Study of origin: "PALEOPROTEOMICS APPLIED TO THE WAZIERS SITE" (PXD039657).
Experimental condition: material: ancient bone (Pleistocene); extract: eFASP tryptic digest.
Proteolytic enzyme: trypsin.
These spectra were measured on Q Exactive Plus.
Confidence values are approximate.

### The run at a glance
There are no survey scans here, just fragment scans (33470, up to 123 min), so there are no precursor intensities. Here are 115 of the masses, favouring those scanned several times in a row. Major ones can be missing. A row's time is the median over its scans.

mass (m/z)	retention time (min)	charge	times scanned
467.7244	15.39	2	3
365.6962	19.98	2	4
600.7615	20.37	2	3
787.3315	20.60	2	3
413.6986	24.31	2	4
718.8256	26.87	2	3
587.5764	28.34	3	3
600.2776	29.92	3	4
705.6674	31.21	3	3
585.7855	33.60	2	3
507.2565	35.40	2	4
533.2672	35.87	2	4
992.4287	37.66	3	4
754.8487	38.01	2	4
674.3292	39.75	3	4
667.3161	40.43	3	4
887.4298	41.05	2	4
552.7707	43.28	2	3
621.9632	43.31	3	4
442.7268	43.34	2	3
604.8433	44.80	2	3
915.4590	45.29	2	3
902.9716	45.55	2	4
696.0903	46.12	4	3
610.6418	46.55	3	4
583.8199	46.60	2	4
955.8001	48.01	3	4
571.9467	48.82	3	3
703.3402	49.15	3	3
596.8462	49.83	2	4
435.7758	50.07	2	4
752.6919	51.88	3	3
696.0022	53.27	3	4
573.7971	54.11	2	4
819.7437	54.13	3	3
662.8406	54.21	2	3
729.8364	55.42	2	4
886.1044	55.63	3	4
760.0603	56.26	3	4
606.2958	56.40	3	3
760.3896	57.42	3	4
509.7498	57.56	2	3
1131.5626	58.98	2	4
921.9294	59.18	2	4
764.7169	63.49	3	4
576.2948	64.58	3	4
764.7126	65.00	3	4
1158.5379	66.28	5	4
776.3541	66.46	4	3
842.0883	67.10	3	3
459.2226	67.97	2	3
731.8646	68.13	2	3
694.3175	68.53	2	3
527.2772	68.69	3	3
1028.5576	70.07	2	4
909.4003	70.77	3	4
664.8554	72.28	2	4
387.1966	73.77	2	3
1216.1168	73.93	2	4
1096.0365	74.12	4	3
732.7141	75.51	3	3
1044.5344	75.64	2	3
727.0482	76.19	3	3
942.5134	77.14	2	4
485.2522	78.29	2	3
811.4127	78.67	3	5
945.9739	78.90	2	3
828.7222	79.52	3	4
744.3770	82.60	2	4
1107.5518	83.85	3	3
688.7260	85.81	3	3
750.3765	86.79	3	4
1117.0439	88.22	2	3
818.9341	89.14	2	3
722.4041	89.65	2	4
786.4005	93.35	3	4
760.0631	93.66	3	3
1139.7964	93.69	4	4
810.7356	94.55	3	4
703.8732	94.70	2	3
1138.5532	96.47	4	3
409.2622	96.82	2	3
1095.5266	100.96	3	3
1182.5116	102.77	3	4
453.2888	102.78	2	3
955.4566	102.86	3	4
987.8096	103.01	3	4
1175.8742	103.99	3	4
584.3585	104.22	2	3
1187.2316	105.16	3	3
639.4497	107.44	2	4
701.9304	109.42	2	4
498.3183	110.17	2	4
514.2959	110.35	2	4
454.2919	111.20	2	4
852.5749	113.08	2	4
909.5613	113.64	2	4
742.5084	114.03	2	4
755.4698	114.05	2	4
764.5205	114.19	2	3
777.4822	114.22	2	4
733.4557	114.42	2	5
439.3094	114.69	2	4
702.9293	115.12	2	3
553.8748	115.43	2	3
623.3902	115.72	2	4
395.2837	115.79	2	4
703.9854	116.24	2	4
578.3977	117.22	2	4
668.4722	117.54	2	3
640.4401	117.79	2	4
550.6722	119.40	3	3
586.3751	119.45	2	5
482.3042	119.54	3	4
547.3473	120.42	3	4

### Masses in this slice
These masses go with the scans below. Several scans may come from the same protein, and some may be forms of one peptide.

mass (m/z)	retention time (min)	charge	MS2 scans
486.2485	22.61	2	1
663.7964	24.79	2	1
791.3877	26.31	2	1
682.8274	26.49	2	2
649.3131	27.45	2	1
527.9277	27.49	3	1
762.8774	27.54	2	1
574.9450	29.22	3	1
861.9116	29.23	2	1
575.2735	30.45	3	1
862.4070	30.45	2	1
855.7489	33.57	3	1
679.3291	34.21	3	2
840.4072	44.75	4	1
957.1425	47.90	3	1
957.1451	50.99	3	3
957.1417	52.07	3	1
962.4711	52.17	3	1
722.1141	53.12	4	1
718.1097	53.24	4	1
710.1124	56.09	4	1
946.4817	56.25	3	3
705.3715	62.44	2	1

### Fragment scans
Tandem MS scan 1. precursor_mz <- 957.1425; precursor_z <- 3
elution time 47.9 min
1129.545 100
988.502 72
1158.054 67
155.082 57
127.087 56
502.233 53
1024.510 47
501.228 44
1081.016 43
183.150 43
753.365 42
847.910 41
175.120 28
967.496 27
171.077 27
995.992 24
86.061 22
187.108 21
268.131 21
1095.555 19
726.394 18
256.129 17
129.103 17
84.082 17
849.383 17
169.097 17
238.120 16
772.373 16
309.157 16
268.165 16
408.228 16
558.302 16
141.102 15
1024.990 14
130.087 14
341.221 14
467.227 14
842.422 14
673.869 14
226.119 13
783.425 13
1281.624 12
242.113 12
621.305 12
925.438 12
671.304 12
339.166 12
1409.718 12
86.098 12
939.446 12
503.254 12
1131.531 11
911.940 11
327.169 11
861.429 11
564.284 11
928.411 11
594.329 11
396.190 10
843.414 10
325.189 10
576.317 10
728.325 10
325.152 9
Peak assignments: nothing assigned
Best candidate: no confident match

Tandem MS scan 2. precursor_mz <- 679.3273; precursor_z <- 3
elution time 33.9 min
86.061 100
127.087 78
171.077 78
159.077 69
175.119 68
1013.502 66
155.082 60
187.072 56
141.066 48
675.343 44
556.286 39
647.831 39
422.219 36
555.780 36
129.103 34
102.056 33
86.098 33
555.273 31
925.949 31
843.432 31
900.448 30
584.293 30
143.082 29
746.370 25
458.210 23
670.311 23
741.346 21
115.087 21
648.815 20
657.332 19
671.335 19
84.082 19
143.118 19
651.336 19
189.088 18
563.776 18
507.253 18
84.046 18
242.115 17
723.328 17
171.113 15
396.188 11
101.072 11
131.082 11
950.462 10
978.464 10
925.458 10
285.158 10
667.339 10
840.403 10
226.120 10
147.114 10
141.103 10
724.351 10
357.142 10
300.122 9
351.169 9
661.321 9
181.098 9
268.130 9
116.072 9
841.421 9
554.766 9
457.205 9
Peak assignments: 175.119 = y1+ +R | 675.343 = y6+ | 746.370 = y7+ +A | 843.432 = y8+ +P | 422.219 = y8++ | 900.448 = y9+ +G | 1013.502 = y10+ +P[Oxidation] | 507.253 = y10++ | 555.780 = y11++ +P | 584.293 = y12++ +G | 925.458 = y19++ | 187.072 = b2+ +GE | 300.122 = b3+ +P[Oxidation] | 357.142 = b4+ +G | 741.346 = b8+ | 657.332 = y6-H2O+ | 723.328 = b8-H2O+ | 159.077 = a2+ | 226.120 = GPA internal | 268.130 = GPP[Oxidation] internal | 396.188 = QGPP[Oxidation] internal | 84.046 = imm. E-H2O | 84.082 = imm. K-NH3 | 86.098 = imm. L/I | 101.072 = imm. Q | 102.056 = imm. E | 556.286 = y11++ isotope
Best candidate: GEP[Oxidation]GP[Oxidation]TGIQGPP[Oxidation]GPAGEEGKR [0.75]
Protein: Collagen alpha-1(I) chain (COL1A1, P02453, Bos taurus), if the peptide is right

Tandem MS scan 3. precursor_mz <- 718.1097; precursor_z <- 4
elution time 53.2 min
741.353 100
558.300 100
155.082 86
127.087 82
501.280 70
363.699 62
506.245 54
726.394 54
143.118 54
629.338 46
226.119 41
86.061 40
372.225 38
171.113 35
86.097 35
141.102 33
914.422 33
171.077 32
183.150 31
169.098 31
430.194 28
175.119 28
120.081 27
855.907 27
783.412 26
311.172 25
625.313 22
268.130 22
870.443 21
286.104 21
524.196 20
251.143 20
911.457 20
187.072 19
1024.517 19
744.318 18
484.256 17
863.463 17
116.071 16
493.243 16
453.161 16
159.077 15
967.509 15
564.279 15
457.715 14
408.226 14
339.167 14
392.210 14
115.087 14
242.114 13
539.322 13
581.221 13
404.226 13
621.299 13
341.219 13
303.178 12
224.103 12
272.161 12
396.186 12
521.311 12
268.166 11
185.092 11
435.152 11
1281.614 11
Peak assignments: 175.119 = y1+ +R | 303.178 = y3+ +GA | 404.226 = y4+ +T | 501.280 = y5+ +P | 251.143 = y5++ | 558.300 = y6+ +G | 629.338 = y7+ +A | 726.394 = y8+ +P | 363.699 = y8++ | 783.412 = y9+ +G | 392.210 = y9++ | 870.443 = y10+ +S | 484.256 = y11++ +P | 1024.517 = y12+ +G | 1281.614 = y15+ +GEA | 171.113 = b2+ +GL | 272.161 = b3+ +T | 539.322 = b6+ +GPI | 863.463 = b10+ | 311.172 = b4-H2O+ | 408.226 = b5-H2O+ | 521.311 = b6-H2O+ | 143.118 = a2+ | 127.087 = GP-CO internal | 141.102 = PA-CO internal | 155.082 = GP internal | 159.077 = TG internal | 169.098 = PA internal | 171.077 = P[Oxidation]G internal | 185.092 = P[Oxidation]A internal | 187.072 = GE internal | 226.119 = AGP internal | 242.114 = GP[Oxidation]A internal | 268.130 = GPP[Oxidation] internal | 268.166 = GPI internal | 286.104 = P[Oxidation]GD internal | 339.167 = PSGP internal | 430.194 = DKGE internal | 86.097 = imm. L/I
Best candidate: GLTGPIGPP[Oxidation]GP[Oxidation]AGAP[Oxidation]GDKGEAGPSGPAGPTGAR [0.50]; GLTGPIGP[Oxidation]P[Oxidation]GPAGAP[Oxidation]GDKGEAGPSGPAGPTGAR [0.10]
Protein: Collagen alpha-1(I) chain (COL1A1, P02453, Bos taurus), if the peptide is right

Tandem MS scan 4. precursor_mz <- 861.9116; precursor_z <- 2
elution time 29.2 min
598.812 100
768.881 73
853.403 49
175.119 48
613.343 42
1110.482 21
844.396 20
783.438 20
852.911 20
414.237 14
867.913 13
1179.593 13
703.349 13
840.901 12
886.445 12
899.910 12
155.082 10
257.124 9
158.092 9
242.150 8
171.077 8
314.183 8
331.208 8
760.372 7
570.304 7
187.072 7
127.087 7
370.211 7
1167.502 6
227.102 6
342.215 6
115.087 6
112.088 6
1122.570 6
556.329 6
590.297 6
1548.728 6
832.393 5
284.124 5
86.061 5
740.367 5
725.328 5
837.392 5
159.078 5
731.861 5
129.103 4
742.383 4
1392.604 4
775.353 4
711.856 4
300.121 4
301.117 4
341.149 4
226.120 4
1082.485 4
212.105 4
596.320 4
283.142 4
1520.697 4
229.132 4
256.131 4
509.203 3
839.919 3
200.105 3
Peak assignments: 175.119 = y1+ +R | 331.208 = y3+ +GV | 556.329 = y5+ +PQ | 613.343 = y6+ +G | 742.383 = y7+ +E | 886.445 = y9+ +GS | 570.304 = y11++ +PR | 598.812 = y12++ +G | 711.856 = y14++ +PQ[Deamidated] | 740.367 = y15++ +G | 768.881 = y16++ +G | 187.072 = b2+ +GE | 301.117 = b4+ +GG | 837.392 = b9+ | 1110.482 = b12+ +GSE | 1167.502 = b13+ +G | 1392.604 = b15+ +PQ | 725.328 = b16++ +G | 1548.728 = b17+ +V | 158.092 = y1-NH3+ | 314.183 = y3-NH3+ | 596.320 = y6-NH3+ | 1122.570 = y11-NH3+ | 1179.593 = y12-NH3+ | 590.297 = y12-NH3++ | 703.349 = y14-NH3++ | 731.861 = y15-NH3++ | 760.372 = y16-NH3++ | 509.203 = b6-H2O+ | 159.078 = a2+ | 1082.485 = a12+ | 852.911 = precursor-H2O++ | 853.403 = precursor-NH3++ | 127.087 = GP-CO internal | 155.082 = GP internal | 212.105 = GGP internal | 226.120 = PQ internal | 227.102 = PQ[Deamidated] internal | 283.142 = GPQ internal | 284.124 = GPQ[Deamidated] internal | 341.149 = EGGP internal | 112.088 = imm. R-NH3
Best candidate: GEGGPQ[Deamidated]GPRGSEGPQGVR [0.98]
Protein: Collagen alpha-1(I) chain (COL1A1, P02453, Bos taurus)

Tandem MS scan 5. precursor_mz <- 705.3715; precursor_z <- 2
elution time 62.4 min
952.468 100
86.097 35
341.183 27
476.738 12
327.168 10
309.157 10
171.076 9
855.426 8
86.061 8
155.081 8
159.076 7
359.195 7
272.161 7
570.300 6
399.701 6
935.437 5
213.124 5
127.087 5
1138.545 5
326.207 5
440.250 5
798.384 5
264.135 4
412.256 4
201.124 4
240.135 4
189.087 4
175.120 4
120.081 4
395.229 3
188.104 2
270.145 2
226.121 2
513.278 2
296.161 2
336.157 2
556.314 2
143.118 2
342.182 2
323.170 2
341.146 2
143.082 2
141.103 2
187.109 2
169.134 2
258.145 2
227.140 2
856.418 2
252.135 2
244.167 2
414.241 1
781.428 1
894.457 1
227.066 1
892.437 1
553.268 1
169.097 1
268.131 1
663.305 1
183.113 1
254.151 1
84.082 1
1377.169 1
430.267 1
Peak assignments: 175.120 = y1+ +R | 513.278 = y5+ | 570.300 = y6+ +G | 798.384 = y8+ +PM | 399.701 = y8++ | 952.468 = y10+ +PG | 476.738 = y10++ | 159.076 = b2+ +TG | 272.161 = b3+ +I | 359.195 = b4+ +S | 1138.545 = b13+ | 553.268 = y6-NH3+ | 935.437 = y10-NH3+ | 254.151 = b3-H2O+ | 341.183 = b4-H2O+ | 440.250 = b5-H2O+ | 244.167 = a3+ | 127.087 = PG-CO internal | 155.081 = PG internal | 169.097 = SV-H2O internal | 183.113 = IS-H2O internal | 187.109 = SV internal | 201.124 = IS internal | 240.135 = GIS-H2O internal | 252.135 = PGP internal | 258.145 = GIS internal | 86.097 = imm. L/I
Best candidate: TGISVPGPMGPSGPR [0.99]
Protein: Collagen alpha-1(I) chain (COL1A1, P02453, Bos taurus)

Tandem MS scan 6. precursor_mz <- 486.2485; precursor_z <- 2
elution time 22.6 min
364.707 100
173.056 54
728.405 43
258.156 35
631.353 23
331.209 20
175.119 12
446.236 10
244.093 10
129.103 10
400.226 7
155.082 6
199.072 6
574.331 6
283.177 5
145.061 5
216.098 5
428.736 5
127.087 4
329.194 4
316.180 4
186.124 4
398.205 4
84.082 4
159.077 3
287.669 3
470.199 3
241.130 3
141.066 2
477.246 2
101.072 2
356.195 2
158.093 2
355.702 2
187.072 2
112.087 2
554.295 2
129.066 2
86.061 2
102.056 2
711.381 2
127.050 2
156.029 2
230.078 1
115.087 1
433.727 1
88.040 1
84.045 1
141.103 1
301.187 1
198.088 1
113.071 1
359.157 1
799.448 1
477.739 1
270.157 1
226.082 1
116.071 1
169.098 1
Peak assignments: 175.119 = y1+ +R | 331.209 = y3+ +GV | 446.236 = y4+ +D | 574.331 = y5+ +K | 287.669 = y5++ | 631.353 = y6+ +G | 316.180 = y6++ | 728.405 = y7+ +P | 364.707 = y7++ | 799.448 = y8+ +A | 400.226 = y8++ | 428.736 = y9++ +G | 173.056 = b2+ +DG | 244.093 = b3+ +A | 158.093 = y1-NH3+ | 711.381 = y7-NH3+ | 355.702 = y7-H2O++ | 356.195 = y7-NH3++ | 226.082 = b3-H2O+ | 88.040 = a1+ | 145.061 = a2+ | 216.098 = a3+ | 477.246 = precursor-H2O++ | 477.739 = precursor-NH3++ | 101.072 = GA-CO internal | 127.087 = PG-CO internal | 129.066 = GA internal | 141.103 = AP-CO internal | 155.082 = PG internal | 169.098 = AP internal | 186.124 = GK internal | 283.177 = PGK internal | 398.205 = PGKD internal | 554.295 = PGKDGV internal | 84.082 = imm. K-NH3 | 112.087 = imm. R-NH3
Best candidate: DGAPGKDGVR [0.99]
Protein: Collagen alpha-1(I) chain (COL1A1, P02453, Bos taurus)

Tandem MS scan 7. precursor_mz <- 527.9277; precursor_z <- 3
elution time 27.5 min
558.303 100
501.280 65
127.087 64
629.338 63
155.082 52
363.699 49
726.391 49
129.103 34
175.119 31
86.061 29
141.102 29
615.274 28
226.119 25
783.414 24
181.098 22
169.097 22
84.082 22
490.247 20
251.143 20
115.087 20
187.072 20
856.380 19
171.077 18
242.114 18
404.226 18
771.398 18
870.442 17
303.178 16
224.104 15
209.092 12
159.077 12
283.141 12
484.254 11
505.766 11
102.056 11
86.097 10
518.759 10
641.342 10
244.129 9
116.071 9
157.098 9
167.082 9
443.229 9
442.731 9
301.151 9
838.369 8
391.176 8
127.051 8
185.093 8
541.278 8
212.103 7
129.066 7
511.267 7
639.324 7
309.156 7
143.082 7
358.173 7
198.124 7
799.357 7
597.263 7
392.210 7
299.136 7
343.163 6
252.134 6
Peak assignments: 175.119 = y1+ +R | 303.178 = y3+ +GA | 404.226 = y4+ +T | 501.280 = y5+ +P | 251.143 = y5++ | 558.303 = y6+ +G | 629.338 = y7+ +A | 726.391 = y8+ +P | 363.699 = y8++ | 783.414 = y9+ +G | 392.210 = y9++ | 870.442 = y10+ +S | 484.254 = y11++ +P | 301.151 = b3+ +GDK | 358.173 = b4+ +G | 615.274 = b7+ +EAG | 799.357 = b9+ +PS | 856.380 = b10+ +G | 541.278 = y6-NH3+ | 283.141 = b3-H2O+ | 171.077 = b4-NH3++ | 597.263 = b7-H2O+ | 299.136 = b7-H2O++ | 391.176 = b9-H2O++ | 838.369 = b10-H2O+ | 127.087 = GP-CO internal | 129.066 = AG internal | 141.102 = PA-CO internal | 155.082 = GP internal | 157.098 = PS-CO internal | 159.077 = TG internal | 167.082 = PS-H2O internal | 169.097 = PA internal | 185.093 = PS internal | 187.072 = GE internal | 224.104 = GPS-H2O internal | 226.119 = AGP internal | 242.114 = GPS internal | 244.129 = DK internal | 84.082 = imm. K-NH3 | 102.056 = imm. E
Best candidate: GDKGEAGPSGPAGPTGAR [0.99]
Protein: Collagen alpha-1(I) chain (COL1A1, P02453, Bos taurus)

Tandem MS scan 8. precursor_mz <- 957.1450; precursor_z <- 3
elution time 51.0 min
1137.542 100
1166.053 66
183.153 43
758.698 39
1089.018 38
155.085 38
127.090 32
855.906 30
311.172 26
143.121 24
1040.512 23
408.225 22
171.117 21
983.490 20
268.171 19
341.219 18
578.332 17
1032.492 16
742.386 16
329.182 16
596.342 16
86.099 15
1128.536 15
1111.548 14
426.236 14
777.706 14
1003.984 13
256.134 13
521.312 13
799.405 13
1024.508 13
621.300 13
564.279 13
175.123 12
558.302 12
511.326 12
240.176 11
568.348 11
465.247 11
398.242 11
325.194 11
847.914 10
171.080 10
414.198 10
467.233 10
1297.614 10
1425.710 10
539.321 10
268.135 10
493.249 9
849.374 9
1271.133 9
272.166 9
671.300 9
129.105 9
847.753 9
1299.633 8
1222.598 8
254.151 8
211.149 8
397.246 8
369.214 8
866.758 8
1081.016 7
Peak assignments: 558.302 = y6+ | 742.386 = y8+ +P[Oxidation]A | 799.405 = y9+ +G | 983.490 = y11+ +PS | 1040.512 = y12+ +G | 1111.548 = y13+ +A | 1297.614 = y15+ +GE | 1425.710 = y16+ +K | 855.906 = y19++ +P[Oxidation]GD | 1003.984 = y23++ | 1032.492 = y24++ +G | 1089.018 = y25++ +P[Oxidation] | 1137.542 = y26++ +P | 1166.053 = y27++ +G | 1222.598 = y28++ +I | 1271.133 = y29++ +P | 1299.633 = y30++ +G | 866.758 = y30+++ | 329.182 = b4+ | 426.236 = b5+ +P | 539.321 = b6+ +I | 596.342 = b7+ +G | 1128.536 = y26-H2O++ | 254.151 = b3-H2O+ | 311.172 = b4-H2O+ | 408.225 = b5-H2O+ | 521.312 = b6-H2O+ | 578.332 = b7-H2O+ | 398.242 = a5+ | 511.326 = a6+ | 568.348 = a7+ | 369.214 = LTGP internal | 414.198 = P[Oxidation]GDK internal
Best candidate: GLTGPIGPP[Oxidation]GPAGAP[Oxidation]GDKGEAGPSGP[Oxidation]AGPTGAR [0.70]
Protein: Collagen alpha-1(I) chain (COL1A1, P02453, Bos taurus), if the peptide is right

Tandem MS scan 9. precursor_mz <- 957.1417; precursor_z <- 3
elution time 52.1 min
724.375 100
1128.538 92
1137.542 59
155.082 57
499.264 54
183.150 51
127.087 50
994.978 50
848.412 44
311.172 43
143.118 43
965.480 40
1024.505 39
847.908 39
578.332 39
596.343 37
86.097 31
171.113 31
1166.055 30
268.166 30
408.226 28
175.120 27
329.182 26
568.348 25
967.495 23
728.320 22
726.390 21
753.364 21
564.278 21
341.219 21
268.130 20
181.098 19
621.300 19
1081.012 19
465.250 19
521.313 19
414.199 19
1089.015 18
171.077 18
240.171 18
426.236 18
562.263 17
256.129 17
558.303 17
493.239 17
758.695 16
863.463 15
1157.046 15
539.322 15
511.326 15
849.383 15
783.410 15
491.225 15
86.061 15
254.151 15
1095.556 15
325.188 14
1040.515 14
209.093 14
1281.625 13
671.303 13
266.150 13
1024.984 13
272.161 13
Against scan 7, the neutral mass is about 1287.64 Da heavier. Shared peaks include that scan's y1+, y6+, y8+ and y9+.
Peak assignments: 175.120 = y1+ +R | 558.303 = y6+ | 726.390 = y8+ +PA | 783.410 = y9+ +G | 967.495 = y11+ +PS | 1095.556 = y13+ +AG | 1281.625 = y15+ +GE | 847.908 = y19++ | 1089.015 = y25++ | 1137.542 = y26++ +P | 1166.055 = y27++ +G | 171.113 = b2+ +GL | 272.161 = b3+ +T | 329.182 = b4+ +G | 426.236 = b5+ +P | 539.322 = b6+ +I | 596.343 = b7+ +G | 863.463 = b10+ +PP[Oxidation]G | 994.978 = y23-H2O++ | 1128.538 = y26-H2O++ | 1157.046 = y27-H2O++ | 254.151 = b3-H2O+ | 311.172 = b4-H2O+ | 408.226 = b5-H2O+ | 521.313 = b6-H2O+ | 578.332 = b7-H2O+ | 143.118 = a2+ | 511.326 = a6+ | 568.348 = a7+ | 127.087 = GP-CO internal | 155.082 = GP internal | 171.077 = P[Oxidation]G internal | 256.129 = TGP internal | 268.130 = GPP[Oxidation] internal | 268.166 = GPI internal | 325.188 = GPIG internal | 414.199 = P[Oxidation]GDK internal | 86.097 = imm. L/I | 848.412 = y19++ isotope
Best candidate: GLTGPIGPP[Oxidation]GP[Oxidation]AGAP[Oxidation]GDKGEAGPSGPAGPTGAR [0.65]; GLTGPIGP[Oxidation]P[Oxidation]GPAGAP[Oxidation]GDKGEAGPSGPAGPTGAR [0.05]
Protein: Collagen alpha-1(I) chain (COL1A1, P02453, Bos taurus), if the peptide is right

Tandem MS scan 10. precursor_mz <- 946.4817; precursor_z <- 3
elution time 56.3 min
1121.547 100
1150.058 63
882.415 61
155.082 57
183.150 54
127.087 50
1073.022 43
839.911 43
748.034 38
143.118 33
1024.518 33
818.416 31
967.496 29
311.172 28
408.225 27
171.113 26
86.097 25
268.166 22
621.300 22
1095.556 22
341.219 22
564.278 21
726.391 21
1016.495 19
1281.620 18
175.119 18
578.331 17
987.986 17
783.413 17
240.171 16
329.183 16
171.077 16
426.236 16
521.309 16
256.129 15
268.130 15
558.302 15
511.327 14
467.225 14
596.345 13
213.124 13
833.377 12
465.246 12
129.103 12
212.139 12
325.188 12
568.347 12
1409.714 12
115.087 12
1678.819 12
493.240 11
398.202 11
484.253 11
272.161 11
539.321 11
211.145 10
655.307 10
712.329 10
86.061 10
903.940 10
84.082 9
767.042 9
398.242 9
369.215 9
Compared with scan 7, this peptide measures about 1255.66 Da heavier. Recurring here: scan 7's y1+, y6+, y8+, y9+ and y11++.
Peak assignments: 175.119 = y1+ +R | 558.302 = y6+ | 726.391 = y8+ +PA | 783.413 = y9+ +G | 967.496 = y11+ +PS | 484.253 = y11++ | 1024.518 = y12+ +G | 1095.556 = y13+ +A | 1281.620 = y15+ +GE | 1409.714 = y16+ +K | 1678.819 = y19+ +PGD | 839.911 = y19++ | 903.940 = y21++ +GA | 987.986 = y23++ +PA | 1016.495 = y24++ +G | 1073.022 = y25++ +P[Oxidation] | 1121.547 = y26++ +P | 1150.058 = y27++ +G | 171.113 = b2+ +GL | 272.161 = b3+ +T | 329.183 = b4+ +G | 426.236 = b5+ +P | 539.321 = b6+ +I | 596.345 = b7+ +G | 311.172 = b4-H2O+ | 408.225 = b5-H2O+ | 521.309 = b6-H2O+ | 578.331 = b7-H2O+ | 143.118 = a2+ | 398.242 = a5+ | 511.327 = a6+ | 568.347 = a7+ | 127.087 = GP-CO internal | 155.082 = GP internal | 171.077 = P[Oxidation]G internal | 183.150 = PI-CO internal | 211.145 = PI internal | 256.129 = TGP internal | 268.130 = GPP[Oxidation] internal | 268.166 = GPI internal | 325.188 = GPIG internal | 369.215 = LTGP internal | 398.202 = PGDK internal | 467.225 = P[Oxidation]GPAGA internal | 493.240 = PP[Oxidation]GPAG internal | 84.082 = imm. K-NH3 | 86.097 = imm. L/I
Best candidate: GLTGPIGPP[Oxidation]GPAGAPGDKGEAGPSGPAGPTGAR [0.90]
Protein: Collagen alpha-1(I) chain (COL1A1, P02453, Bos taurus)

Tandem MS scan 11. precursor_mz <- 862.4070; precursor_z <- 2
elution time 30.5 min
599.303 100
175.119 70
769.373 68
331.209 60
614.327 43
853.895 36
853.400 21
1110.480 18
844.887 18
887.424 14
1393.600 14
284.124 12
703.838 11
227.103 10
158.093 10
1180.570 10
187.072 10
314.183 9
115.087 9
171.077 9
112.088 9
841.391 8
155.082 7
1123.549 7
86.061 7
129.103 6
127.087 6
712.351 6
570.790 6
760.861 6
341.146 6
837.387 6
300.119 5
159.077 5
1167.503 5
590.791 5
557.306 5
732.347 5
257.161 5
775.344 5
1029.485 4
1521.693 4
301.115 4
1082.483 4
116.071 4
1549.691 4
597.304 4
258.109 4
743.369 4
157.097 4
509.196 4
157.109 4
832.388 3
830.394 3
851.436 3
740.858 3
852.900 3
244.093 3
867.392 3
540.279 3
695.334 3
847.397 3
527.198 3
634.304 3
Relative to scan 4, the neutral mass is about 0.99 Da heavier. Recurring here: scan 4's b2+, b4+, b9+, b12+, b13+, y1+ and y3+. Moved by the same mass: that scan's b15+ to 1393.600, b17+ to 1549.691, y5+ to 557.306, y6+ to 614.327, y7+ to 743.369.
Peak assignments: 175.119 = y1+ +R | 331.209 = y3+ +GV | 557.306 = y5+ +PQ[Deamidated] | 614.327 = y6+ +G | 743.369 = y7+ +E | 830.394 = y8+ +S | 887.424 = y9+ +G | 570.790 = y11++ +PR | 599.303 = y12++ +G | 712.351 = y14++ +PQ[Deamidated] | 740.858 = y15++ +G | 769.373 = y16++ +G | 187.072 = b2+ +GE | 244.093 = b3+ +G | 301.115 = b4+ +G | 837.387 = b9+ | 1110.480 = b12+ +GSE | 1167.503 = b13+ +G | 1393.600 = b15+ +PQ[Deamidated] | 1549.691 = b17+ +GV | 775.344 = b17++ | 157.109 = y1-H2O+ | 158.093 = y1-NH3+ | 257.161 = y2-NH3+ | 314.183 = y3-NH3+ | 540.279 = y5-NH3+ | 597.304 = y6-NH3+ | 1123.549 = y11-NH3+ | 1180.570 = y12-NH3+ | 590.791 = y12-NH3++ | 703.838 = y14-NH3++ | 732.347 = y15-NH3++ | 760.861 = y16-NH3++ | 509.196 = b6-H2O+ | 159.077 = a2+ | 1082.483 = a12+ | 1521.693 = a17+ | 853.400 = precursor-H2O++ | 853.895 = precursor-NH3++ | 127.087 = GP-CO internal | 129.103 = GV-CO internal | 155.082 = GP internal | 157.097 = GV internal | 227.103 = PQ[Deamidated] internal | 284.124 = GPQ[Deamidated] internal | 341.146 = EGGP internal | 112.088 = imm. R-NH3
Best candidate: GEGGPQ[Deamidated]GPRGSEGPQ[Deamidated]GVR [0.98]
Protein: Collagen alpha-1(I) chain (COL1A1, P02453, Bos taurus)

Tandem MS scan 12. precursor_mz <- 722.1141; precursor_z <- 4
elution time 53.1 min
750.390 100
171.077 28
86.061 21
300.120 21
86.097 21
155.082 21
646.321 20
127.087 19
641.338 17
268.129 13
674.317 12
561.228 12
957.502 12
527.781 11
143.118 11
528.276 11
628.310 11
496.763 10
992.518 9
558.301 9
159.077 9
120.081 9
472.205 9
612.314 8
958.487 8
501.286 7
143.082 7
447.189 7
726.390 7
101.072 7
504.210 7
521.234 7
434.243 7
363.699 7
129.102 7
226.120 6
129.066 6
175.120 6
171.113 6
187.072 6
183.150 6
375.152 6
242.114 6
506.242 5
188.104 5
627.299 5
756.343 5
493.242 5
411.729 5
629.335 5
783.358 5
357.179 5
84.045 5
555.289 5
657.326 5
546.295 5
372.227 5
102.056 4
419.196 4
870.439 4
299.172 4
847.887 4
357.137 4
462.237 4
Peak assignments: 175.120 = y1+ +R | 501.286 = y5+ | 558.301 = y6+ +G | 629.335 = y7+ +A | 726.390 = y8+ +P | 363.699 = y8++ | 870.439 = y10+ +SG | 171.113 = b2+ +GL | 992.518 = b11+ | 612.314 = y7-NH3+ | 143.118 = a2+ | 84.045 = imm. E-H2O | 86.097 = imm. L/I | 102.056 = imm. E
Best candidate: GLTGPIGP[Oxidation]P[Oxidation]GP[Oxidation]AGAP[Oxidation]GDKGEAGPSGPAGPTGAR [0.05]; GLTGP[Oxidation]IGPP[Oxidation]GP[Oxidation]AGAP[Oxidation]GDKGEAGPSGPAGPTGAR [0.05]; GLTGP[Oxidation]IGP[Oxidation]P[Oxidation]GPAGAP[Oxidation]GDKGEAGPSGPAGPTGAR [0.05]; GLTGPIGP[Oxidation]P[Oxidation]GPAGAP[Oxidation]GDKGEAGP[Oxidation]SGPAGPTGAR [0.05]
Protein: Collagen alpha-1(I) chain (COL1A1, P02453, Bos taurus), if the peptide is right

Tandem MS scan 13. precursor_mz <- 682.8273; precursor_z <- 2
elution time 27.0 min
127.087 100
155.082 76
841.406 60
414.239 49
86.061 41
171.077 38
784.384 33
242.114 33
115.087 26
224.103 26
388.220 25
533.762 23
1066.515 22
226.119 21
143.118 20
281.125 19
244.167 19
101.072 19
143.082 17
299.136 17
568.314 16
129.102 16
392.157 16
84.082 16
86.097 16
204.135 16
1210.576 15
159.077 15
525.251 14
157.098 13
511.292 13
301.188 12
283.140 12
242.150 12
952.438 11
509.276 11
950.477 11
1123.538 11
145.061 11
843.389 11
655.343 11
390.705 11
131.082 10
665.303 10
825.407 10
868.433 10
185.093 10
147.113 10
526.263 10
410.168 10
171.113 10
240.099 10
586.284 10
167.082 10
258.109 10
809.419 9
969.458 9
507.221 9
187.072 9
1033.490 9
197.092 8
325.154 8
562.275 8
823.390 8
Peak assignments: nothing assigned
Best candidate: no reliable match

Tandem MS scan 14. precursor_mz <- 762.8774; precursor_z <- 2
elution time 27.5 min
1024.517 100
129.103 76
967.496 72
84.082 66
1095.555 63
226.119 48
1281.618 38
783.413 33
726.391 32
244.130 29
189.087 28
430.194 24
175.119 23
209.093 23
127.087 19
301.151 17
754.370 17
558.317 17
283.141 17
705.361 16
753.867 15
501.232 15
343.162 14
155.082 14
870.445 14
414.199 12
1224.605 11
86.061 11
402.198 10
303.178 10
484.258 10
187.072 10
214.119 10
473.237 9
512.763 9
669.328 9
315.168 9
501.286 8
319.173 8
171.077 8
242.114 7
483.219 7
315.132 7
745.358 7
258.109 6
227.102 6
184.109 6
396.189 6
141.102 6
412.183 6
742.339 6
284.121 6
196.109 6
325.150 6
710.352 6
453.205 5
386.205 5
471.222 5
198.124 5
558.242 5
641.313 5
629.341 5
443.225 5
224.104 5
Relative to scan 7, the neutral mass is about 57.02 Da lighter. Shared peaks include scan 7's y1+, y3+, y7+, y8+, y9+ and y10+. Shifted by that mass: scan 7's b3+ to 244.130 (b2+ here), b4+ to 301.151 (b3+ here), b9+ to 742.339 (b8+ here).
Peak assignments: 175.119 = y1+ +R | 303.178 = y3+ +GA | 629.341 = y7+ | 726.391 = y8+ +P | 783.413 = y9+ +G | 870.445 = y10+ +S | 967.496 = y11+ +P | 1024.517 = y12+ +G | 512.763 = y12++ | 1095.555 = y13+ +A | 1224.605 = y14+ +E | 1281.618 = y15+ +G | 641.313 = y15++ | 705.361 = y16++ +K | 244.130 = b2+ +DK | 301.151 = b3+ +G | 430.194 = b4+ +E | 501.232 = b5+ +A | 742.339 = b8+ +GPS | 226.119 = b2-H2O+ | 227.102 = b2-NH3+ | 283.141 = b3-H2O+ | 284.121 = b3-NH3+ | 412.183 = b4-H2O+ | 483.219 = b5-H2O+ | 402.198 = a4+ | 473.237 = a5+ | 753.867 = precursor-H2O++ | 127.087 = GP-CO internal | 155.082 = GP internal | 187.072 = GE internal | 224.104 = GPS-H2O internal | 242.114 = GPS internal | 258.109 = GEA internal | 315.132 = GEAG internal | 315.168 = KGE internal | 386.205 = KGEA internal | 84.082 = imm. K-NH3 | 754.370 = precursor-H2O++ isotope
Best candidate: DKGEAGPSGPAGPTGAR [0.99]
Protein: Collagen alpha-1(I) chain (COL1A1, P02453, Bos taurus)

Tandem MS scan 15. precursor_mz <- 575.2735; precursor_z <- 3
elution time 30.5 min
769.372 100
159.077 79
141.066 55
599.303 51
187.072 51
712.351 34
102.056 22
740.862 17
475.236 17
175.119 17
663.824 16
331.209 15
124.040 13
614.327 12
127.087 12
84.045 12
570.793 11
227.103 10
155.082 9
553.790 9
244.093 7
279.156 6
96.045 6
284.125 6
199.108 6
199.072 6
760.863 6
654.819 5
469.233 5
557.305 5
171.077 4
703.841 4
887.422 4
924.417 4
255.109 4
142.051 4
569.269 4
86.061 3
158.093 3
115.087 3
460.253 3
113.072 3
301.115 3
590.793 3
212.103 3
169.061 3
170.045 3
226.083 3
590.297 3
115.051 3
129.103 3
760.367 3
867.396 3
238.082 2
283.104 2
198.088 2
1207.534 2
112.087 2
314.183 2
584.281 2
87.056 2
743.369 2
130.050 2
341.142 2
The same neutral mass as scan 11, at another charge and at about the same time. Shared peaks include that scan's y6+, y7+, y9+, y11++, y12++, y14++, y15++ and y16++.
Peak assignments: 175.119 = y1+ +R | 331.209 = y3+ +GV | 460.253 = y4+ +Q[Deamidated] | 557.305 = y5+ +P | 279.156 = y5++ | 614.327 = y6+ +G | 743.369 = y7+ +E | 887.422 = y9+ +GS | 570.793 = y11++ +PR | 599.303 = y12++ +G | 663.824 = y13++ +Q[Deamidated] | 712.351 = y14++ +P | 740.862 = y15++ +G | 769.372 = y16++ +G | 187.072 = b2+ +GE | 244.093 = b3+ +G | 301.115 = b4+ +G | 158.093 = y1-NH3+ | 314.183 = y3-NH3+ | 590.297 = y12-H2O++ | 590.793 = y12-NH3++ | 654.819 = y13-H2O++ | 703.841 = y14-NH3++ | 760.367 = y16-H2O++ | 760.863 = y16-NH3++ | 169.061 = b2-H2O+ | 226.083 = b3-H2O+ | 283.104 = b4-H2O+ | 159.077 = a2+ | 569.269 = precursor-H2O+++ | 87.056 = GG-CO internal | 115.051 = GG internal | 127.087 = GP-CO internal | 155.082 = GP internal | 199.108 = PQ[Deamidated]-CO internal | 212.103 = GGP internal | 227.103 = PQ[Deamidated] internal | 284.125 = GPQ[Deamidated] internal | 584.281 = PRGSEG internal | 84.045 = imm. E-H2O | 102.056 = imm. E | 112.087 = imm. R-NH3
Best candidate: GEGGPQ[Deamidated]GPRGSEGPQ[Deamidated]GVR [0.99]
Protein: Collagen alpha-1(I) chain (COL1A1, P02453, Bos taurus)

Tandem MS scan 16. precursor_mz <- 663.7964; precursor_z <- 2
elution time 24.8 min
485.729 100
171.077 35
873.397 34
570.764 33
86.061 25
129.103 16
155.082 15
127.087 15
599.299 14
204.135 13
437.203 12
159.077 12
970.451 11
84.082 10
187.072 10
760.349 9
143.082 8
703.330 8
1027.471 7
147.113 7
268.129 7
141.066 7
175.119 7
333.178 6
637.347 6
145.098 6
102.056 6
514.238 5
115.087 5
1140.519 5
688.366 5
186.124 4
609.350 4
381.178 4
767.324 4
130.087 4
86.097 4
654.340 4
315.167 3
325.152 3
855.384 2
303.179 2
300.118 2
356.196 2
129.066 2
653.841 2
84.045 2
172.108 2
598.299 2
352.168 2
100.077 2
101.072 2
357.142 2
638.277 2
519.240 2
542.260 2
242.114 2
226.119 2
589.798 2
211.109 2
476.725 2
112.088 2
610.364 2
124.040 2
Peak assignments: 147.113 = y1+ +K | 204.135 = y2+ +G | 333.178 = y3+ +E | 519.240 = y5+ +GE | 703.330 = y7+ +P[Oxidation]A | 352.168 = y7++ | 760.349 = y8+ +G | 873.397 = y9+ +P[Oxidation] | 437.203 = y9++ | 970.451 = y10+ +P | 485.729 = y10++ | 1027.471 = y11+ +G | 514.238 = y11++ | 1140.519 = y12+ +P[Oxidation] | 570.764 = y12++ | 187.072 = b2+ +GE | 300.118 = b3+ +P[Oxidation] | 357.142 = b4+ +G | 129.103 = y1-H2O+ | 130.087 = y1-NH3+ | 186.124 = y2-H2O+ | 315.167 = y3-H2O+ | 855.384 = y9-H2O+ | 476.725 = y10-H2O++ | 159.077 = a2+ | 101.072 = AG-CO internal | 127.087 = GP-CO internal | 129.066 = AG internal | 143.082 = P[Oxidation]G-CO internal | 155.082 = GP internal | 171.077 = P[Oxidation]G internal | 211.109 = PP[Oxidation] internal | 242.114 = GP[Oxidation]A internal | 268.129 = P[Oxidation]GP internal | 325.152 = GPP[Oxidation]G internal | 381.178 = P[Oxidation]GPP[Oxidation] internal | 84.045 = imm. E-H2O | 84.082 = imm. K-NH3 | 102.056 = imm. E
Best candidate: GEP[Oxidation]GPP[Oxidation]GP[Oxidation]AGEEGK [0.75]
Protein: a variant or close relative of Collagen alpha-1(I) chain (COL1A1, P02453, Bos taurus), if the peptide is right

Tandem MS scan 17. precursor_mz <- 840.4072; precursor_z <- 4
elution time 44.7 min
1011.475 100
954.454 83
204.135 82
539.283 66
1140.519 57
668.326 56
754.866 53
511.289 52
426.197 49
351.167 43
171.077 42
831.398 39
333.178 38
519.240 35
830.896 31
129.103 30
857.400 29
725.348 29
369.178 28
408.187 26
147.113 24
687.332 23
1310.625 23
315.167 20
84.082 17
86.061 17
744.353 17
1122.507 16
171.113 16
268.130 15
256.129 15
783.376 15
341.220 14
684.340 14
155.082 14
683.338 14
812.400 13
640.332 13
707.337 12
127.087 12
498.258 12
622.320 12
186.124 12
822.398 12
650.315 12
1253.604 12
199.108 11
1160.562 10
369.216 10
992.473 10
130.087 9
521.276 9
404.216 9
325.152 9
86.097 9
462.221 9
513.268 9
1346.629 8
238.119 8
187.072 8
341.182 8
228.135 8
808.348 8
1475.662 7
Peak assignments: 147.113 = y1+ +K | 204.135 = y2+ +G | 333.178 = y3+ +E | 462.221 = y4+ +E | 519.240 = y5+ +G | 687.332 = y7+ +PA | 744.353 = y8+ +G | 857.400 = y9+ +P[Oxidation] | 954.454 = y10+ +P | 1011.475 = y11+ +G | 129.103 = y1-H2O+ | 130.087 = y1-NH3+ | 186.124 = y2-H2O+ | 315.167 = y3-H2O+ | 268.130 = GPP[Oxidation] internal | 325.152 = GPP[Oxidation]G internal | 84.082 = imm. K-NH3 | 86.097 = imm. L/I
Best candidate: GANGAP[Oxidation]GIAGAP[Oxidation]GFP[Oxidation]GARGPSGP[Oxidation]QGPSGPP[Oxidation]GPAGEEGK [0.10]; GANGAP[Oxidation]GIAGAP[Oxidation]GFP[Oxidation]GARGPSGPQGP[Oxidation]SGPP[Oxidation]GPAGEEGK [0.10]; GANGAP[Oxidation]GIAGAP[Oxidation]GFP[Oxidation]GARGP[Oxidation]SGPQGPSGPP[Oxidation]GPAGEEGK [0.10]
Protein: a variant or close relative of Collagen alpha-1(I) chain (COL1A1, P02453, Bos taurus), if the peptide is right

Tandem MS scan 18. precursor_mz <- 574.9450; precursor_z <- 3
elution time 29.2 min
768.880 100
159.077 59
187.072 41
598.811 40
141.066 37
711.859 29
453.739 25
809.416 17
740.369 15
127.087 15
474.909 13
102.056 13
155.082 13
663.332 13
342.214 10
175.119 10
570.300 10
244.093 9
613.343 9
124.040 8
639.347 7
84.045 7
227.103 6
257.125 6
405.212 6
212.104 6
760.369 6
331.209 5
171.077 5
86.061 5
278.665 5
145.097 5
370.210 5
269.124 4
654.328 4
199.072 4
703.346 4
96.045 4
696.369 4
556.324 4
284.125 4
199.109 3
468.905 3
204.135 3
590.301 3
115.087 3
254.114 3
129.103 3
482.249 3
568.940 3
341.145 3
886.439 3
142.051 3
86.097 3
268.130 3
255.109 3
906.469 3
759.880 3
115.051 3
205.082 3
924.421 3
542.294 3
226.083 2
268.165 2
The same neutral mass as scan 4, in a different charge state and at about the same time. The peaks in common include scan 4's y5+, y6+, y9+, y11++, y12++, y14++, y15++ and y16++.
Peak assignments: 175.119 = y1+ +R | 331.209 = y3+ +GV | 556.324 = y5+ +PQ | 278.665 = y5++ | 613.343 = y6+ +G | 886.439 = y9+ +GSE | 570.300 = y11++ +PR | 598.811 = y12++ +G | 663.332 = y13++ +Q[Deamidated] | 711.859 = y14++ +P | 740.369 = y15++ +G | 768.880 = y16++ +G | 187.072 = b2+ +GE | 244.093 = b3+ +G | 590.301 = y12-NH3++ | 654.328 = y13-H2O++ | 703.346 = y14-NH3++ | 759.880 = y16-H2O++ | 760.369 = y16-NH3++ | 226.083 = b3-H2O+ | 159.077 = a2+ | 568.940 = precursor-H2O+++ | 115.051 = GG internal | 127.087 = GP-CO internal | 155.082 = GP internal | 199.109 = PQ[Deamidated]-CO internal | 212.104 = GGP internal | 227.103 = PQ[Deamidated] internal | 284.125 = GPQ[Deamidated] internal | 341.145 = EGGP internal | 84.045 = imm. E-H2O | 102.056 = imm. E
Best candidate: GEGGPQ[Deamidated]GPRGSEGPQGVR [0.99]
Protein: Collagen alpha-1(I) chain (COL1A1, P02453, Bos taurus)

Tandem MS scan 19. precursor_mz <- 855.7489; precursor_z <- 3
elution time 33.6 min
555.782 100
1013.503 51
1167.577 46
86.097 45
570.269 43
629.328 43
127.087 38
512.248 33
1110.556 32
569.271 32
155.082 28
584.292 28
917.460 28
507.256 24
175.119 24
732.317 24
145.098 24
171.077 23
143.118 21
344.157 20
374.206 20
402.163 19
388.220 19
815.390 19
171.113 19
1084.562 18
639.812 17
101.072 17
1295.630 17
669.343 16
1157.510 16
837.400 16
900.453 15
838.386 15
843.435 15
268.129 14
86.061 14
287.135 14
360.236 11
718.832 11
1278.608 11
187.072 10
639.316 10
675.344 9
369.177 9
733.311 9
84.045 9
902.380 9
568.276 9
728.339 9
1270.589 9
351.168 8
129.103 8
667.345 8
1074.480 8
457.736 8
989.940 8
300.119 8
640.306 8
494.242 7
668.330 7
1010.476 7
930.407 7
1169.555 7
Peak assignments: nothing assigned
Best candidate: no confident match

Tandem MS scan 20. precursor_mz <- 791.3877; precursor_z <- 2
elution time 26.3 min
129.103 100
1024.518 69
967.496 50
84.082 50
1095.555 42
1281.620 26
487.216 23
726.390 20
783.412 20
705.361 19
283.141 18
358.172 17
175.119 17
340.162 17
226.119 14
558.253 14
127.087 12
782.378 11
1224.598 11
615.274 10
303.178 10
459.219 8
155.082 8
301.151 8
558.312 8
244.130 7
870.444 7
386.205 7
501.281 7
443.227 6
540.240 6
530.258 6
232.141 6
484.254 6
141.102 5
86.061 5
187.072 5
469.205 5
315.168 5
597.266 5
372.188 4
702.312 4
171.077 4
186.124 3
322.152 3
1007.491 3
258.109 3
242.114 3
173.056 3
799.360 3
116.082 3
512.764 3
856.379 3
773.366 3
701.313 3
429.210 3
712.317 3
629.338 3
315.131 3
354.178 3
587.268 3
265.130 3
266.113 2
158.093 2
The same neutral mass as scan 7, in a different charge state. Shared peaks include that scan's y1+, y3+, y5+, y7+, y8+, y9+, y10+ and y11++.
Peak assignments: 175.119 = y1+ +R | 303.178 = y3+ +GA | 501.281 = y5+ +PT | 629.338 = y7+ +AG | 726.390 = y8+ +P | 783.412 = y9+ +G | 870.444 = y10+ +S | 967.496 = y11+ +P | 484.254 = y11++ | 1024.518 = y12+ +G | 512.764 = y12++ | 1095.555 = y13+ +A | 1224.598 = y14+ +E | 1281.620 = y15+ +G | 705.361 = y16++ +K | 173.056 = b2+ +GD | 301.151 = b3+ +K | 358.172 = b4+ +G | 487.216 = b5+ +E | 558.253 = b6+ +A | 615.274 = b7+ +G | 799.360 = b9+ +PS | 856.379 = b10+ +G | 158.093 = y1-NH3+ | 1007.491 = y12-NH3+ | 283.141 = b3-H2O+ | 340.162 = b4-H2O+ | 469.205 = b5-H2O+ | 540.240 = b6-H2O+ | 597.266 = b7-H2O+ | 459.219 = a5+ | 530.258 = a6+ | 782.378 = precursor-H2O++ | 127.087 = GP-CO internal | 155.082 = GP internal | 186.124 = KG internal | 187.072 = GE internal | 226.119 = AGP internal | 242.114 = GPS internal | 244.130 = DK internal | 258.109 = GEA internal | 315.131 = GEAG internal | 315.168 = KGE internal | 386.205 = KGEA internal | 84.082 = imm. K-NH3
Best candidate: GDKGEAGPSGPAGPTGAR [0.99]
Protein: Collagen alpha-1(I) chain (COL1A1, P02453, Bos taurus)

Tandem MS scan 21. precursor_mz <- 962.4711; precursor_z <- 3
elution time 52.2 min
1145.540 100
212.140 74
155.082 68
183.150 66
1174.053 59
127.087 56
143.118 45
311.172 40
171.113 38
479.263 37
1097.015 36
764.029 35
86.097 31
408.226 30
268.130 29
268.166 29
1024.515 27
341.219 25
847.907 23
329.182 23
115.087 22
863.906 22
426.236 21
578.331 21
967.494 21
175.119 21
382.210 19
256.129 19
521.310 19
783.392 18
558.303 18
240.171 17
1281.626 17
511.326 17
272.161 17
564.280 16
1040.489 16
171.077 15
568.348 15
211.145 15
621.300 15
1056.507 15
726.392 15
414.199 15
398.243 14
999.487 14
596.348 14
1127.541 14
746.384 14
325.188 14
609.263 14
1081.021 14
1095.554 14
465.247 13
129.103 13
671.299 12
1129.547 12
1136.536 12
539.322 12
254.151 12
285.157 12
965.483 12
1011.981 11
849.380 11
Peak assignments: 175.119 = y1+ +R | 558.303 = y6+ | 999.487 = y11+ | 1056.507 = y12+ +G | 1127.541 = y13+ +A | 564.280 = y13++ | 863.906 = y19++ | 1011.981 = y23++ | 1040.489 = y24++ +G | 1097.015 = y25++ +P[Oxidation] | 1145.540 = y26++ +P | 1174.053 = y27++ +G | 171.113 = b2+ +GL | 272.161 = b3+ +T | 329.182 = b4+ +G | 426.236 = b5+ +P | 539.322 = b6+ +I | 1136.536 = y26-H2O++ | 254.151 = b3-H2O+ | 311.172 = b4-H2O+ | 408.226 = b5-H2O+ | 521.310 = b6-H2O+ | 578.331 = b7-H2O+ | 143.118 = a2+ | 398.243 = a5+ | 511.326 = a6+ | 127.087 = GP-CO internal | 155.082 = GP internal | 171.077 = P[Oxidation]G internal | 183.150 = PI-CO internal | 211.145 = PI internal | 256.129 = TGP internal | 268.130 = GPP[Oxidation] internal | 268.166 = GPI internal | 325.188 = GPIG internal | 414.199 = P[Oxidation]GDK internal | 86.097 = imm. L/I
Best candidate: GLTGPIGPP[Oxidation]GPAGAP[Oxidation]GDKGEAGP[Oxidation]SGP[Oxidation]AGPTGAR [0.35]
Protein: Collagen alpha-1(I) chain (COL1A1, P02453, Bos taurus), if the peptide is right

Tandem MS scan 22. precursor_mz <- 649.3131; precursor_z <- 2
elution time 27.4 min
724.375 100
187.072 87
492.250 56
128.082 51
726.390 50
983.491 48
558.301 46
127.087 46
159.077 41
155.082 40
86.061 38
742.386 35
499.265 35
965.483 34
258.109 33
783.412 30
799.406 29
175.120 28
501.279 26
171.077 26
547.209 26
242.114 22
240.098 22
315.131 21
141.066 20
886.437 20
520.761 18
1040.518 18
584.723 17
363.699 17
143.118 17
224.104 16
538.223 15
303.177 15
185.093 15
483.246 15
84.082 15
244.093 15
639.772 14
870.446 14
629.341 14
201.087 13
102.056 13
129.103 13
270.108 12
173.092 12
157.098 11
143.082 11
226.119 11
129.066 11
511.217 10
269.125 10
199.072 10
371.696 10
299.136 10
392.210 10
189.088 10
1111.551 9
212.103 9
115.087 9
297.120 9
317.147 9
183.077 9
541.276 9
Peak assignments: 175.120 = y1+ +R | 303.177 = y3+ +GA | 501.279 = y5+ +PT | 558.301 = y6+ +G | 629.341 = y7+ +A | 726.390 = y8+ +P | 363.699 = y8++ | 783.412 = y9+ +G | 392.210 = y9++ | 870.446 = y10+ +S | 983.491 = y11+ +P[Oxidation] | 492.250 = y11++ | 1040.518 = y12+ +G | 520.761 = y12++ | 1111.551 = y13+ +A | 187.072 = b2+ +GE | 258.109 = b3+ +A | 315.131 = b4+ +G | 541.276 = y6-NH3+ | 965.483 = y11-H2O+ | 483.246 = y11-H2O++ | 240.098 = b3-H2O+ | 297.120 = b4-H2O+ | 159.077 = a2+ | 127.087 = GP-CO internal | 129.066 = AG internal | 143.082 = GP[Oxidation]-CO internal | 155.082 = GP internal | 171.077 = GP[Oxidation] internal | 173.092 = EA-CO internal | 183.077 = EA-H2O internal | 201.087 = EA internal | 226.119 = GPA internal | 242.114 = AGP[Oxidation] internal | 102.056 = imm. E
Best candidate: GEAGP[Oxidation]SGPAGPTGAR [0.35]; GEAGPSGP[Oxidation]AGPTGAR [0.35]
Protein: Collagen alpha-1(I) chain (COL1A1, P02453, Bos taurus), if the peptide is right

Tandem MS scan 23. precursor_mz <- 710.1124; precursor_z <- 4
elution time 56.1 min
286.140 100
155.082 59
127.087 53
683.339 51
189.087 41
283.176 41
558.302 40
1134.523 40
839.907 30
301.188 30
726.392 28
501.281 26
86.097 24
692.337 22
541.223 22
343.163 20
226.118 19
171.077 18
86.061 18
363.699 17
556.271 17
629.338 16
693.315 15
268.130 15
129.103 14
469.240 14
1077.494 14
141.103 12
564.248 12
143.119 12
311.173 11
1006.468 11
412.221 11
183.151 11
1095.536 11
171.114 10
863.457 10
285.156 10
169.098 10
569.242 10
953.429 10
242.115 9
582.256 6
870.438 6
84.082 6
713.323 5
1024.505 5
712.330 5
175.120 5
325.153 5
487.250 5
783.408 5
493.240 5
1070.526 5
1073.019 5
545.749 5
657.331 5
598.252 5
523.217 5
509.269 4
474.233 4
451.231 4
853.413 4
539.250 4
Peak assignments: 175.120 = y1+ +R | 501.281 = y5+ | 558.302 = y6+ +G | 629.338 = y7+ +A | 726.392 = y8+ +P | 363.699 = y8++ | 783.408 = y9+ +G | 870.438 = y10+ +S | 1024.505 = y12+ +GP | 1095.536 = y13+ +A | 839.907 = y19++ | 1073.019 = y25++ | 171.114 = b2+ +GL | 863.457 = b10+ | 853.413 = y10-NH3+ | 311.173 = b4-H2O+ | 143.119 = a2+ | 226.118 = GPA internal | 242.115 = GPS internal | 268.130 = GPP[Oxidation] internal | 325.153 = GPP[Oxidation]G internal | 451.231 = PAGAPG internal | 493.240 = PP[Oxidation]GPAG internal | 84.082 = imm. K-NH3 | 86.097 = imm. L/I
Best candidate: GLTGPIGPP[Oxidation]GPAGAPGDKGEAGPSGPAGPTGAR [0.35]
Protein: Collagen alpha-1(I) chain (COL1A1, P02453, Bos taurus), if the peptide is right

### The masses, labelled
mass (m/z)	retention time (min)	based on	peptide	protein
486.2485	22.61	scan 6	DGAPGKDGVR	COL1A1
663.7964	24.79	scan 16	GEP[Oxidation]GPP[Oxidation]GP[Oxidation]AGEEGK (uncertain)	a variant or close relative of COL1A1, if the peptide is right
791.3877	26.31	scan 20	GDKGEAGPSGPAGPTGAR	COL1A1
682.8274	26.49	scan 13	no label	-
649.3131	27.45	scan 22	GEAGP[Oxidation]SGPAGPTGAR (only a guess)	COL1A1, if the peptide is right
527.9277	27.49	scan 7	GDKGEAGPSGPAGPTGAR	COL1A1
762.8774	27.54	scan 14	DKGEAGPSGPAGPTGAR	COL1A1
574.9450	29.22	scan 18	GEGGPQ[Deamidated]GPRGSEGPQGVR	COL1A1
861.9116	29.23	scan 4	GEGGPQ[Deamidated]GPRGSEGPQGVR	COL1A1
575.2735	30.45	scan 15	GEGGPQ[Deamidated]GPRGSEGPQ[Deamidated]GVR	COL1A1
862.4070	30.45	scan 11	GEGGPQ[Deamidated]GPRGSEGPQ[Deamidated]GVR	COL1A1
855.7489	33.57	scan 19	no label	-
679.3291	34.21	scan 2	GEP[Oxidation]GP[Oxidation]TGIQGPP[Oxidation]GPAGEEGKR (uncertain)	COL1A1, if the peptide is right
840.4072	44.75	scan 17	GANGAP[Oxidation]GIAGAP[Oxidation]GFP[Oxidation]GARGPSGP[Oxidation]QGPSGPP[Oxidation]GPAGEEGK (only a guess)	a variant or close relative of COL1A1, if the peptide is right
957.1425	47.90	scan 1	no label	-
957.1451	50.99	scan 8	GLTGPIGPP[Oxidation]GPAGAP[Oxidation]GDKGEAGPSGP[Oxidation]AGPTGAR (uncertain)	COL1A1, if the peptide is right
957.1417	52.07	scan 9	GLTGPIGPP[Oxidation]GP[Oxidation]AGAP[Oxidation]GDKGEAGPSGPAGPTGAR (uncertain)	COL1A1, if the peptide is right
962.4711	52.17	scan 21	GLTGPIGPP[Oxidation]GPAGAP[Oxidation]GDKGEAGP[Oxidation]SGP[Oxidation]AGPTGAR (only a guess)	COL1A1, if the peptide is right
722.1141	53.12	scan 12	GLTGPIGP[Oxidation]P[Oxidation]GP[Oxidation]AGAP[Oxidation]GDKGEAGPSGPAGPTGAR (only a guess)	COL1A1, if the peptide is right
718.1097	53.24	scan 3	GLTGPIGPP[Oxidation]GP[Oxidation]AGAP[Oxidation]GDKGEAGPSGPAGPTGAR (uncertain)	COL1A1, if the peptide is right
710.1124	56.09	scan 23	GLTGPIGPP[Oxidation]GPAGAPGDKGEAGPSGPAGPTGAR (only a guess)	COL1A1, if the peptide is right
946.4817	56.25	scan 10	GLTGPIGPP[Oxidation]GPAGAPGDKGEAGPSGPAGPTGAR	COL1A1
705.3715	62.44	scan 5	TGISVPGPMGPSGPR	COL1A1

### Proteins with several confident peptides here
- Scans 4, 5, 6, 7, 10, 11, 14, 15, 18 and 20: 6 peptides of Collagen alpha-1(I) chain (COL1A1, P02453, Bos taurus). These scans cover residues 172-186, 352-369 and 753-795 of its 1463 residues. Scans 2, 3, 8, 9, 12, 16, 17, 21, 22 and 23 may belong here too.